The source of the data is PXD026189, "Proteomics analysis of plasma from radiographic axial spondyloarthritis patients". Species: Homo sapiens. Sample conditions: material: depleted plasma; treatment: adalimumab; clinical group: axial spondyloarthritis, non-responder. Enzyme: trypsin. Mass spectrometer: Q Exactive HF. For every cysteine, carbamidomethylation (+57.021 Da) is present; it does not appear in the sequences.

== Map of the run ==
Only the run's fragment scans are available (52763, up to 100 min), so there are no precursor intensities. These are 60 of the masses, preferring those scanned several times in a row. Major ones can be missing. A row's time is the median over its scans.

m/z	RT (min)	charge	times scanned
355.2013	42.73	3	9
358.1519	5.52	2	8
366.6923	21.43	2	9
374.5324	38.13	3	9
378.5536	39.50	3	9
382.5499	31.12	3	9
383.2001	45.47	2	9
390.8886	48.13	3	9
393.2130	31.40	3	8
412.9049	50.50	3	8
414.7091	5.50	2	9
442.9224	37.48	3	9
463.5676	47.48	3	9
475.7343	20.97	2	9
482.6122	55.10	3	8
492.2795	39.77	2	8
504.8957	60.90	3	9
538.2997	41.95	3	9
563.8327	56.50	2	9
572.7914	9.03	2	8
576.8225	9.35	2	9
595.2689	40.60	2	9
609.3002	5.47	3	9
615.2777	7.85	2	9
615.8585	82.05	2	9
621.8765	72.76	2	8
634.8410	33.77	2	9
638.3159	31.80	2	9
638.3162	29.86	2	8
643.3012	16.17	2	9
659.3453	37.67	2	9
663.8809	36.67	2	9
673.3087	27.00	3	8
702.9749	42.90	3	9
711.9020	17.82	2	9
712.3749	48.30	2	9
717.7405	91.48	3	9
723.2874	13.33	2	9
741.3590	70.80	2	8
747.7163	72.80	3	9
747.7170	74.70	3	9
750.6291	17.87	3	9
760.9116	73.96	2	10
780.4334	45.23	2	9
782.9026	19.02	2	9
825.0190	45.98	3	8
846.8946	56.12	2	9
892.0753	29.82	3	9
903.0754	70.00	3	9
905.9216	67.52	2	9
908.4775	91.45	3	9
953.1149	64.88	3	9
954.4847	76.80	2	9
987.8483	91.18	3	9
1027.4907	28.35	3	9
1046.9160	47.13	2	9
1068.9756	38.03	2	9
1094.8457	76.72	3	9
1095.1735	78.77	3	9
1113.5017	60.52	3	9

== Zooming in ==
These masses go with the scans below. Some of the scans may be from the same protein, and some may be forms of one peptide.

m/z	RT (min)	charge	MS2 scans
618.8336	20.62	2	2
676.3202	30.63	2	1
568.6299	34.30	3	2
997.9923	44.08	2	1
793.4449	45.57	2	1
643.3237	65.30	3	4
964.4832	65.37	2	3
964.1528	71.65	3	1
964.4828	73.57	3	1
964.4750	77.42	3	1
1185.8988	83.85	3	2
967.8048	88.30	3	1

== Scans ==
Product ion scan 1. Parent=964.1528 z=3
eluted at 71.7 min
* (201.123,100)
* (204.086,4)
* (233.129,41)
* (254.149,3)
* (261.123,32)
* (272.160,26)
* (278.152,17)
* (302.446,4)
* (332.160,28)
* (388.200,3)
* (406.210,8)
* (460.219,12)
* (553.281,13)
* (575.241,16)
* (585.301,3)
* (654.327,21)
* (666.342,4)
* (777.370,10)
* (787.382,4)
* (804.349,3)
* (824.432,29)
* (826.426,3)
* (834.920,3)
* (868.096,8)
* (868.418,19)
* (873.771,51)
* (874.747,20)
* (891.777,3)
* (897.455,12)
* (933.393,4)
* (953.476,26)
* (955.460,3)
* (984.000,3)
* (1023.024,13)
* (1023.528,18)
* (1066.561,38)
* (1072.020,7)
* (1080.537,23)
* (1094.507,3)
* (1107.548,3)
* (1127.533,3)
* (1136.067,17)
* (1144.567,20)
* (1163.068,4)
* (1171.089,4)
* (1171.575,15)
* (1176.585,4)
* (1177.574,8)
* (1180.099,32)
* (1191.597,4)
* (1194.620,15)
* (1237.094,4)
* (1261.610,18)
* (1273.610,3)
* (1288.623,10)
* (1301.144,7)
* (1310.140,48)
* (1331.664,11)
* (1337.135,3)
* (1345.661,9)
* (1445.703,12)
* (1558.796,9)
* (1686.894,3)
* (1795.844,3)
ID: SLAPYAQDTQEKLNHQLEGLTFQMK
Match confidence: very strong, 99%
Labelled peaks: 278.152 -> y2+, 406.210 -> y3+, 553.281 -> y4+, 654.327 -> y5+, 824.432 -> y7+, 953.476 -> y8+, 1066.561 -> y9+, 1194.620 -> y10+, 1331.664 -> y11+, 666.342 -> y11++, 1558.796 -> y13+, 1686.894 -> y14+, 1023.024 -> y17++, 1080.537 -> y18++, 1144.567 -> y19++, 1180.099 -> y20++, 1261.610 -> y21++, 1310.140 -> y22++, 873.771 -> y22+++, 1345.661 -> y23++, 201.123 -> b2+, 272.160 -> b3+, 1445.703 -> b13+, 261.123 -> y2-NH3+, 388.200 -> y3-H2O+, 1177.574 -> y10-NH3+, 1072.020 -> y18-NH3++, 1136.067 -> y19-NH3++, 1171.089 -> y20-H2O++, 1171.575 -> y20-NH3++, 1301.144 -> y22-H2O++, 1337.135 -> y23-NH3++, 254.149 -> b3-H2O+, 585.301 -> b6-H2O+, 332.160 -> int. APY, 460.219 -> int. PYAQ, 575.241 -> int. PYAQD, 1023.528 -> y17++ 13C

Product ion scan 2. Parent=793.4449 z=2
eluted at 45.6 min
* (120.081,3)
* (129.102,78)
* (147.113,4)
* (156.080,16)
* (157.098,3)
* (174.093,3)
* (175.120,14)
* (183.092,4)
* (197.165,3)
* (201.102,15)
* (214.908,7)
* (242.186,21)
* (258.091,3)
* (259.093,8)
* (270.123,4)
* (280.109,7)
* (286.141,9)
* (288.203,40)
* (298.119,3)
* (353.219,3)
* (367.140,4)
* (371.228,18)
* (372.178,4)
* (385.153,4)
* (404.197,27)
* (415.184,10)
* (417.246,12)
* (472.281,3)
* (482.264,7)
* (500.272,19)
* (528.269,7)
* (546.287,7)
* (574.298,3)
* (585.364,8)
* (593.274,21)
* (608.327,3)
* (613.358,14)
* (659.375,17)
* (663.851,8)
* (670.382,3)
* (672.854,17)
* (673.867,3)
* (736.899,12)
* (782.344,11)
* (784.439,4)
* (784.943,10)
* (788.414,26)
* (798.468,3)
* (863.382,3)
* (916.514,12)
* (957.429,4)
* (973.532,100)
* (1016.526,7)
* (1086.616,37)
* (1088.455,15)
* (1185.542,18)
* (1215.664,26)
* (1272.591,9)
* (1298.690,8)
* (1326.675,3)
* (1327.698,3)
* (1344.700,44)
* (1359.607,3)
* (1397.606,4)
ID: LKEEIGKELEELR
Match confidence: very strong, 99%
Labelled peaks: 175.120 -> y1+, 288.203 -> y2+, 417.246 -> y3+, 546.287 -> y4+, 659.375 -> y5+, 788.414 -> y6+, 916.514 -> y7+, 973.532 -> y8+, 1086.616 -> y9+, 1215.664 -> y10+, 608.327 -> y10++, 1344.700 -> y11+, 672.854 -> y11++, 736.899 -> y12++, 242.186 -> b2+, 371.228 -> b3+, 500.272 -> b4+, 613.358 -> b5+, 670.382 -> b6+, 798.468 -> b7+, 1298.690 -> b11+, 1326.675 -> y11-H2O+, 663.851 -> y11-H2O++, 353.219 -> b3-H2O+, 482.264 -> b4-H2O+, 585.364 -> a5+, 784.439 -> prec-H2O++, 259.093 -> int. EE, 372.178 -> int. EEI

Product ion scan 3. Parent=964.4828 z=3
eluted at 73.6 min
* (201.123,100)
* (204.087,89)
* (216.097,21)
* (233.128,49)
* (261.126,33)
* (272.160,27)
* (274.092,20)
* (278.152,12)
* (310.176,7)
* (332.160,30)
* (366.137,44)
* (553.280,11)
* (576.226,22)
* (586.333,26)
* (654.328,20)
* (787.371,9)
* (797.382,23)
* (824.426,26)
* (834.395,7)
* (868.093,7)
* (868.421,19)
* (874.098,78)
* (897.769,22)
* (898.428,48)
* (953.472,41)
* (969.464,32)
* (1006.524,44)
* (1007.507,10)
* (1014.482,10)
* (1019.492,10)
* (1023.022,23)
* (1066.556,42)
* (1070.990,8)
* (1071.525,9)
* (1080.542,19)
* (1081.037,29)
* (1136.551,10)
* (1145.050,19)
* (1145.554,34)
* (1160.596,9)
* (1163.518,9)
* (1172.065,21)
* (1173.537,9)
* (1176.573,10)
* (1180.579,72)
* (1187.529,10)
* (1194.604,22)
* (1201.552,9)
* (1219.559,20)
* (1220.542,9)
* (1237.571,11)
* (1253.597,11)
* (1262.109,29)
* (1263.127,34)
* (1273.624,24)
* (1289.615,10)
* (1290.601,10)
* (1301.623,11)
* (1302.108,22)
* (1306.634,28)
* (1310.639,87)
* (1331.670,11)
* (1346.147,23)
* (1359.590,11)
Relative to scan 1, this peptide measures about 0.99 Da heavier. Recurring here: scan 1's y5+, y7+, y8+, y9+, y10+, y11+, y17++ and y18++. Shifted by that mass, divided by the ion's charge: scan 1's y19++ to 1145.050, y20++ to 1180.579, y21++ to 1262.109, y22++ to 1310.639, y22+++ to 874.098.
ID: SLAPYAQ[Deamidated]DTQEKLNHQLEGLTFQMK
Match confidence: strong, 90%
Labelled peaks: 278.152 -> y2+, 553.280 -> y4+, 654.328 -> y5+, 824.426 -> y7+, 953.472 -> y8+, 1066.556 -> y9+, 1194.604 -> y10+, 1331.670 -> y11+, 1023.022 -> y17++, 1080.542 -> y18++, 1145.050 -> y19++, 1180.579 -> y20++, 1262.109 -> y21++, 1310.639 -> y22++, 874.098 -> y22+++, 1346.147 -> y23++, 897.769 -> y23+++, 201.123 -> b2+, 272.160 -> b3+, 261.126 -> y2-NH3+, 1071.525 -> y18-H2O++, 1136.551 -> y19-NH3++, 1172.065 -> y20-NH3++, 1253.597 -> y21-NH3++, 1301.623 -> y22-H2O++, 1302.108 -> y22-NH3++, 1187.529 -> b11-H2O+, 332.160 -> int. APY, 576.226 -> int. PYAQ[Deamidated]D, 1081.037 -> y18++ 13C, 1145.554 -> y19++ 13C

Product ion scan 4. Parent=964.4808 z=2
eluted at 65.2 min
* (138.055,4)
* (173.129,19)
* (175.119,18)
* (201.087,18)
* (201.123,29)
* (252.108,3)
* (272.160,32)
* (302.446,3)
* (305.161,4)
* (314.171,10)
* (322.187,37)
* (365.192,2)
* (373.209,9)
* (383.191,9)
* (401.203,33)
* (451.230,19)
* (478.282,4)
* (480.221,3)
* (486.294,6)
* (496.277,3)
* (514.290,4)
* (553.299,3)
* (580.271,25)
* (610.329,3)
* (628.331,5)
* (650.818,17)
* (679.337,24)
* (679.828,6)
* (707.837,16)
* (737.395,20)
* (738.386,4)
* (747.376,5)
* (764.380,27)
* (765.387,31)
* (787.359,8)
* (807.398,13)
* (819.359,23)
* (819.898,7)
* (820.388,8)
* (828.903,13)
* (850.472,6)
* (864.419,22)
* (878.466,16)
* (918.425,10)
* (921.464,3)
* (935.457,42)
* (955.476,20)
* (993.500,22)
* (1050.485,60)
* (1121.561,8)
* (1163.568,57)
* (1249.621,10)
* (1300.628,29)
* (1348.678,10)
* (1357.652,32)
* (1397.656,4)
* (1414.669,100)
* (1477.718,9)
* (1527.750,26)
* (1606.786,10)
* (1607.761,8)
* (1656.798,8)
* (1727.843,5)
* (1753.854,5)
ID: SLAELGGHLDQQVEEFR
Match confidence: very strong, 99%
Labelled peaks: 175.119 -> y1+, 322.187 -> y2+, 451.230 -> y3+, 580.271 -> y4+, 679.337 -> y5+, 807.398 -> y6+, 935.457 -> y7+, 1050.485 -> y8+, 1163.568 -> y9+, 1300.628 -> y10+, 650.818 -> y10++, 1357.652 -> y11+, 1414.669 -> y12+, 707.837 -> y12++, 1527.750 -> y13+, 764.380 -> y13++, 1656.798 -> y14+, 828.903 -> y14++, 1727.843 -> y15+, 864.419 -> y15++, 201.123 -> b2+, 272.160 -> b3+, 401.203 -> b4+, 514.290 -> b5+, 628.331 -> b7+, 765.387 -> b8+, 878.466 -> b9+, 993.500 -> b10+, 1121.561 -> b11+, 1249.621 -> b12+, 1348.678 -> b13+, 1477.718 -> b14+, 1606.786 -> b15+, 1753.854 -> b16+, 305.161 -> y2-NH3+, 918.425 -> y7-NH3+, 1397.656 -> y12-NH3+, 819.898 -> y14-H2O++, 820.388 -> y14-NH3++, 496.277 -> b5-H2O+, 553.299 -> b6-H2O+, 747.376 -> b8-H2O+, 173.129 -> a2+, 373.209 -> a4+, 486.294 -> a5+, 737.395 -> a8+, 850.472 -> a9+, 955.476 -> prec-H2O++, 201.087 -> int. AE, 252.108 -> int. GGH, 314.171 -> int. LAE, 365.192 -> int. LGGH

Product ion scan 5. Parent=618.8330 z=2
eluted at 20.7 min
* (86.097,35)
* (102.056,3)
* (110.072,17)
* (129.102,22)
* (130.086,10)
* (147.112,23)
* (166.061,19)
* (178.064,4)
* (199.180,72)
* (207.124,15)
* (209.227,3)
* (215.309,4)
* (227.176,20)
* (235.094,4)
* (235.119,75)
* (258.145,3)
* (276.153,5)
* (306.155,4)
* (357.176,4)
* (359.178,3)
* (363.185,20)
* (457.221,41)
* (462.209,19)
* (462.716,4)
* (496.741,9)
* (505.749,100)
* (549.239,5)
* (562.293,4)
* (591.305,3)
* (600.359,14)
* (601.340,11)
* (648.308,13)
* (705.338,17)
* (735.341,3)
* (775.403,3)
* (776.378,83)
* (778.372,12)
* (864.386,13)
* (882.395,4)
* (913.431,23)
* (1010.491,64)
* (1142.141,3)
ID: LLPHANEVSQ[Deamidated]K
Match confidence: very strong, 99%
Labelled peaks: 147.112 -> y1+, 276.153 -> y2+, 363.185 -> y3+, 591.305 -> y5+, 705.338 -> y6+, 776.378 -> y7+, 913.431 -> y8+, 457.221 -> y8++, 1010.491 -> y9+, 505.749 -> y9++, 562.293 -> y10++, 227.176 -> b2+, 775.403 -> b7+, 129.102 -> y1-H2O+, 130.086 -> y1-NH3+, 258.145 -> y2-H2O+, 496.741 -> y9-H2O++, 199.180 -> a2+, 207.124 -> int. PH-CO, 235.119 -> int. PH, 306.155 -> int. PHA, 549.239 -> int. PHANE, 648.308 -> int. PHANEV, 86.097 -> L/I immonium, 102.056 -> E immonium, 110.072 -> H immonium

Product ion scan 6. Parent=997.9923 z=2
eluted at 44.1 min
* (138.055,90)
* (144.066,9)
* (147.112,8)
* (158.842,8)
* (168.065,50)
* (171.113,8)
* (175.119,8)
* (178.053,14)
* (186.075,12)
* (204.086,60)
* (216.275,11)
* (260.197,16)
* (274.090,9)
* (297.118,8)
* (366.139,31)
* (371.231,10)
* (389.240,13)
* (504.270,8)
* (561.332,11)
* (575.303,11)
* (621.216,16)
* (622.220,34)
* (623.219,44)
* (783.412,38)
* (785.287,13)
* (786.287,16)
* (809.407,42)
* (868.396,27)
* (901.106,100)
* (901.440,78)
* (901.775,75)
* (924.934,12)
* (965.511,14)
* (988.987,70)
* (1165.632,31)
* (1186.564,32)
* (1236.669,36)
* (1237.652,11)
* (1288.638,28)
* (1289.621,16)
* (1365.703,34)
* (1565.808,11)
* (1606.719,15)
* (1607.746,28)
ID: ENADSLQ[Deamidated]ASLRPHADELK
Match confidence: very strong, 99%
Labelled peaks: 147.112 -> y1+, 260.197 -> y2+, 389.240 -> y3+, 504.270 -> y4+, 575.303 -> y5+, 809.407 -> y7+, 965.511 -> y8+, 1165.632 -> y10+, 1236.669 -> y11+, 1365.703 -> y12+, 1565.808 -> y14+, 783.412 -> y14++, 1186.564 -> b11+, 1606.719 -> b15+, 868.396 -> b16++, 924.934 -> b17++, 371.231 -> y3-H2O+, 297.118 -> b3-H2O+, 988.987 -> prec-H2O++

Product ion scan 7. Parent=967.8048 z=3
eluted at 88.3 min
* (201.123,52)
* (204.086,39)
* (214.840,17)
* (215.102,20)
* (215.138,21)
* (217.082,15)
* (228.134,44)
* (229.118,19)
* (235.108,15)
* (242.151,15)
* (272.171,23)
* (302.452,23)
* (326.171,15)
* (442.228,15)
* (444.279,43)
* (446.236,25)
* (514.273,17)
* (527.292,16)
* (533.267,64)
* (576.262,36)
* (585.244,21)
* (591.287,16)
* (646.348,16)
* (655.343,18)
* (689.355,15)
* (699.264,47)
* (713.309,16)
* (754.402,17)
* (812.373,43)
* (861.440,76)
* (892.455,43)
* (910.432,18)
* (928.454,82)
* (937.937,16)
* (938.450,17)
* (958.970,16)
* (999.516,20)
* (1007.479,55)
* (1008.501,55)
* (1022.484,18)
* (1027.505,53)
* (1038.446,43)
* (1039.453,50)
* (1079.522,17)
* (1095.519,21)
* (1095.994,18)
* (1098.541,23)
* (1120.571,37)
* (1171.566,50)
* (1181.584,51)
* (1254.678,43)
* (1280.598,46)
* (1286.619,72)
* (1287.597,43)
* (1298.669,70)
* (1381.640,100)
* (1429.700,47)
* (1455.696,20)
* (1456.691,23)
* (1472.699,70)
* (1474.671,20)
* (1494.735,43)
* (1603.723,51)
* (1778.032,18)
ID: ARAEVSADQVATVMWDYFSQLSNNAK
Match confidence: very strong, 99%
Labelled peaks: 446.236 -> y4+, 533.267 -> y5+, 646.348 -> y6+, 861.440 -> y8+, 1008.501 -> y9+, 1171.566 -> y10+, 1286.619 -> y11+, 1472.699 -> y12+, 1603.723 -> y13+, 937.937 -> y16++, 527.292 -> b5+, 928.454 -> b9+, 1027.505 -> b10+, 1098.541 -> b11+, 1298.669 -> b13+, 1429.700 -> b14+, 201.123 -> y2-NH3+, 910.432 -> b9-H2O+, 1181.584 -> b12-H2O+, 938.450 -> b17-H2O++, 999.516 -> a10+, 228.134 -> int. QV, 229.118 -> int. EV, 235.108 -> int. FS, 242.151 -> int. QL

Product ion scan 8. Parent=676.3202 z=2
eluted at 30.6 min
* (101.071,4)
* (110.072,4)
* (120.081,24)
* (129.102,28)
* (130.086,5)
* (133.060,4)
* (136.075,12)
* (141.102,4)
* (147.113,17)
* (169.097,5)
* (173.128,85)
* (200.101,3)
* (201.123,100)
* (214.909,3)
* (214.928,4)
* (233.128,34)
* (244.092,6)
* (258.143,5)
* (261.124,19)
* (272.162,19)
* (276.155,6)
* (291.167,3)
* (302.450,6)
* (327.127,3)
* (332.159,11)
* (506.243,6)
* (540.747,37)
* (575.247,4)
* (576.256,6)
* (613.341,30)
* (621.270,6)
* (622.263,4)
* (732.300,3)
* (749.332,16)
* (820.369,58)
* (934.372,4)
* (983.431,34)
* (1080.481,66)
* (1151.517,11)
Relative to scan 3, this peptide measures about 1539.80 Da lighter. The peaks in common include scan 3's b2+ and b3+. Moved by the same mass, divided by the ion's charge: scan 3's y22++ to 540.747 (y9++ here), y23++ to 576.256 (y10++ here).
ID: SLAPYAQDTQ[Deamidated]EK
Match confidence: very strong, 98%
Labelled peaks: 147.113 -> y1+, 276.155 -> y2+, 506.243 -> y4+, 621.270 -> y5+, 749.332 -> y6+, 820.369 -> y7+, 983.431 -> y8+, 1080.481 -> y9+, 540.747 -> y9++, 1151.517 -> y10+, 576.256 -> y10++, 201.123 -> b2+, 272.162 -> b3+, 129.102 -> y1-H2O+, 130.086 -> y1-NH3+, 258.143 -> y2-H2O+, 732.300 -> y6-NH3+, 173.128 -> a2+, 141.102 -> int. AP-CO, 169.097 -> int. AP, 200.101 -> int. AQ, 233.128 -> int. PY-CO, 244.092 -> int. QD, 261.124 -> int. PY, 332.159 -> int. APY, 575.247 -> int. PYAQD, 101.071 -> Q immonium, 136.075 -> Y immonium

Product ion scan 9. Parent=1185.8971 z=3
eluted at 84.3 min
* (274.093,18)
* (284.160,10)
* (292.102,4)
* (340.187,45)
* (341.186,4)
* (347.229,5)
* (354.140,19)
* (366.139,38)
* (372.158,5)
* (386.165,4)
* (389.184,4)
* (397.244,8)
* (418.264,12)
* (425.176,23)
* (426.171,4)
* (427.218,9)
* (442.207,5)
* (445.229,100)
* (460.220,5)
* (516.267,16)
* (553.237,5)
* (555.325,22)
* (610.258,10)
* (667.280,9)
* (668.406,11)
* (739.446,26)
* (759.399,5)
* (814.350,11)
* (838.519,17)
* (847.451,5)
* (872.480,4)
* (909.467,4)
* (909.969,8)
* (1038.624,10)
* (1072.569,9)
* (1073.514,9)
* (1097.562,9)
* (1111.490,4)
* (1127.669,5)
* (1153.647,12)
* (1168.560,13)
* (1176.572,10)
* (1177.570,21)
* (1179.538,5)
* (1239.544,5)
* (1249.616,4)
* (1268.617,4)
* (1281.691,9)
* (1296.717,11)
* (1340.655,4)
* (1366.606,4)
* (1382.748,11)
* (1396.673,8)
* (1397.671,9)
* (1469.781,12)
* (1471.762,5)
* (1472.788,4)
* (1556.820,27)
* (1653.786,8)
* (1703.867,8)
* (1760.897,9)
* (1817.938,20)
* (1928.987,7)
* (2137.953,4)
ID: not identified

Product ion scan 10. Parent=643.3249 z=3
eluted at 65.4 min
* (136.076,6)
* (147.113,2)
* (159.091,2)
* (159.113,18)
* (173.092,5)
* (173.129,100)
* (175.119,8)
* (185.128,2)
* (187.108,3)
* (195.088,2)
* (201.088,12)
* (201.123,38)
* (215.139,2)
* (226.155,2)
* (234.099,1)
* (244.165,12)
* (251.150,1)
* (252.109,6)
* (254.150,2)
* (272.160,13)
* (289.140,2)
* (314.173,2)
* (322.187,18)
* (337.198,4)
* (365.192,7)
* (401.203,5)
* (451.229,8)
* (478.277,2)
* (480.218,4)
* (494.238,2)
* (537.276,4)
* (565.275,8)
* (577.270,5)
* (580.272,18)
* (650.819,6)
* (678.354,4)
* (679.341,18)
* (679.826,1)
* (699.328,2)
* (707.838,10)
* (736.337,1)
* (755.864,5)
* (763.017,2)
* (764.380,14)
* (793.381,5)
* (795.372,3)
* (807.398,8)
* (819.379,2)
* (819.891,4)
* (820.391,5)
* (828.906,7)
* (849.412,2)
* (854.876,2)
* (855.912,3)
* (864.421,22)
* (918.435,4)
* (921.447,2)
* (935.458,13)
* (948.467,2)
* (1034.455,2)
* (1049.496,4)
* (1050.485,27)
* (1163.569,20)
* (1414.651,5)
The same neutral mass as scan 4, at another charge and at about the same time. The peaks in common include that scan's y7+, y8+, y9+, y10++, y12++, y13++, y14++ and y15++.
ID: SLAELGGHLDQQVEEFR
Match confidence: very strong, 99%
Labelled peaks: 175.119 -> y1+, 322.187 -> y2+, 451.229 -> y3+, 580.272 -> y4+, 679.341 -> y5+, 807.398 -> y6+, 935.458 -> y7+, 1050.485 -> y8+, 1163.569 -> y9+, 650.819 -> y10++, 707.838 -> y12++, 764.380 -> y13++, 828.906 -> y14++, 864.421 -> y15++, 201.123 -> b2+, 272.160 -> b3+, 401.203 -> b4+, 918.435 -> y7-NH3+, 699.328 -> y12-NH3++, 755.864 -> y13-NH3++, 819.891 -> y14-H2O++, 820.391 -> y14-NH3++, 855.912 -> y15-NH3++, 254.150 -> b3-H2O+, 795.372 -> b15-NH3++, 173.129 -> a2+, 244.165 -> a3+, 173.092 -> int. AE-CO, 185.128 -> int. LA, 195.088 -> int. GH, 201.088 -> int. AE, 251.150 -> int. HL, 252.109 -> int. GGH, 314.173 -> int. LAE, 365.192 -> int. LGGH, 494.238 -> int. HLDQ

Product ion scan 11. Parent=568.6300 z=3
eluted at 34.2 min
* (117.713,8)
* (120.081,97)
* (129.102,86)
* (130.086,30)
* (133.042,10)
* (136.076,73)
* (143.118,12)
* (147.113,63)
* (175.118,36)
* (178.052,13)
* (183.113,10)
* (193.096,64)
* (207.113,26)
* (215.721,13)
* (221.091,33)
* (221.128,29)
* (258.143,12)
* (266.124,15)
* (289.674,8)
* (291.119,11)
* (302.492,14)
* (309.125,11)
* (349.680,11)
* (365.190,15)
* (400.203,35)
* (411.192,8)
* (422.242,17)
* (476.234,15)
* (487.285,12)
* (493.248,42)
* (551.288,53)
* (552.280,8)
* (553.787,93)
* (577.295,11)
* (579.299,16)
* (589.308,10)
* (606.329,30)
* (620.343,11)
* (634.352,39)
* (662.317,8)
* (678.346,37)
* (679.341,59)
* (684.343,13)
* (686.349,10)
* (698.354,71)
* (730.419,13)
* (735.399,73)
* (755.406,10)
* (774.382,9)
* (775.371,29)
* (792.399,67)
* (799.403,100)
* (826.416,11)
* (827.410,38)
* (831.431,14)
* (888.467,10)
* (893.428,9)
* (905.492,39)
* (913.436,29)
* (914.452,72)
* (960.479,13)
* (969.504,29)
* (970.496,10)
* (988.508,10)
ID: LNHQLEGLTFQ[Deamidated]M[Oxidation]KK
Match confidence: very strong, 98%
Labelled peaks: 147.113 -> y1+, 422.242 -> y3+, 551.288 -> y4+, 698.354 -> y5+, 349.680 -> y5++, 799.403 -> y6+, 400.203 -> y6++, 969.504 -> y8+, 365.190 -> b3+, 493.248 -> b4+, 606.329 -> b5+, 792.399 -> b7+, 905.492 -> b8+, 577.295 -> b10++, 129.102 -> y1-H2O+, 130.086 -> y1-NH3+, 487.285 -> y4-CH4SO+, 634.352 -> y5-CH4SO+, 735.399 -> y6-CH4SO+, 589.308 -> b5-NH3+, 774.382 -> b7-H2O+, 775.371 -> b7-NH3+, 888.467 -> b8-NH3+, 988.508 -> b9-H2O+, 266.124 -> int. HQ, 120.081 -> F immonium

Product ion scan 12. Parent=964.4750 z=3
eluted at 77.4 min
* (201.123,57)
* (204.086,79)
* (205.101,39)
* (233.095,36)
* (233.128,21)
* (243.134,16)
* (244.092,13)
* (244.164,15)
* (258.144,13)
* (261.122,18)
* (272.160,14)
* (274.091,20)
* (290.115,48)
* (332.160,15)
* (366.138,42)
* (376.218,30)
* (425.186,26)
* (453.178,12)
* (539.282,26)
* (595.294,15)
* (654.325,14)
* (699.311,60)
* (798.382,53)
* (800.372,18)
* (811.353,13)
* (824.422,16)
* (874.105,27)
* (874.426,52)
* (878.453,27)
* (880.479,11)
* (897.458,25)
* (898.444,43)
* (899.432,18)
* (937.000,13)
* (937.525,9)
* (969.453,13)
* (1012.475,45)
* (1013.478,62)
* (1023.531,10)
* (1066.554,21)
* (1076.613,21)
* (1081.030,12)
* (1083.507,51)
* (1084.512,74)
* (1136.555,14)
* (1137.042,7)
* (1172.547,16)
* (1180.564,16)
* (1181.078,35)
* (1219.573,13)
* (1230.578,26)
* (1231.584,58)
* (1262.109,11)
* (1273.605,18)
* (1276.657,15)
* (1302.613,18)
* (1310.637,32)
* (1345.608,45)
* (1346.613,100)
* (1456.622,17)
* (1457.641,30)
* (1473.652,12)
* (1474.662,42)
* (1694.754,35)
ID: SLAPYAQDTQEKLNHQ[Deamidated]LEGLTFQMK
Match confidence: very weak, 35%
Other contenders: SLAPYAQDTQEKLN[Deamidated]HQLEGLTFQMK - very weak, 25%; SLAPYAQDTQ[Deamidated]EKLNHQLEGLTFQMK - very weak, 25%
The site of the modification is ambiguous.
Labelled peaks under the best match: 654.325 -> y5+, 824.422 -> y7+, 1066.554 -> y9+, 1081.030 -> y18++, 1180.564 -> y20++, 1262.109 -> y21++, 1310.637 -> y22++, 201.123 -> b2+, 272.160 -> b3+, 261.122 -> y2-NH3+, 1136.555 -> y19-NH3++, 244.164 -> a3+

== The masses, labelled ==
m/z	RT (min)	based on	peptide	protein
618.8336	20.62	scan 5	LLPHANEVSQ[Deamidated]K	APOA4
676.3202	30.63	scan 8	SLAPYAQDTQ[Deamidated]EK	APOA4
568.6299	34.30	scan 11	LNHQLEGLTFQ[Deamidated]M[Oxidation]KK	APOA4
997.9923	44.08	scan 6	ENADSLQ[Deamidated]ASLRPHADELK	APOA4
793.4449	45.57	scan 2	LKEEIGKELEELR	APOA4
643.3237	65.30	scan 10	SLAELGGHLDQQVEEFR	APOA4
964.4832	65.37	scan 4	SLAELGGHLDQQVEEFR	APOA4
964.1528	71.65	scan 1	SLAPYAQDTQEKLNHQLEGLTFQMK	APOA4
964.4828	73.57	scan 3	SLAPYAQ[Deamidated]DTQEKLNHQLEGLTFQMK	APOA4
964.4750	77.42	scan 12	SLAPYAQDTQEKLNHQ[Deamidated]LEGLTFQMK (site uncertain)	APOA4
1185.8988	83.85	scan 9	unknown	-
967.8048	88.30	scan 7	ARAEVSADQVATVMWDYFSQLSNNAK	APOA4

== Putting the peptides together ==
- Scans 1, 2, 3, 4, 5, 6, 7, 8, 10, 11 and 12: 8 peptides of Apolipoprotein A-IV (APOA4, P06727). These scans cover residues 18-43, 98-110, 113-123, 170-187, 222-247 and 288-304 of its 396 residues.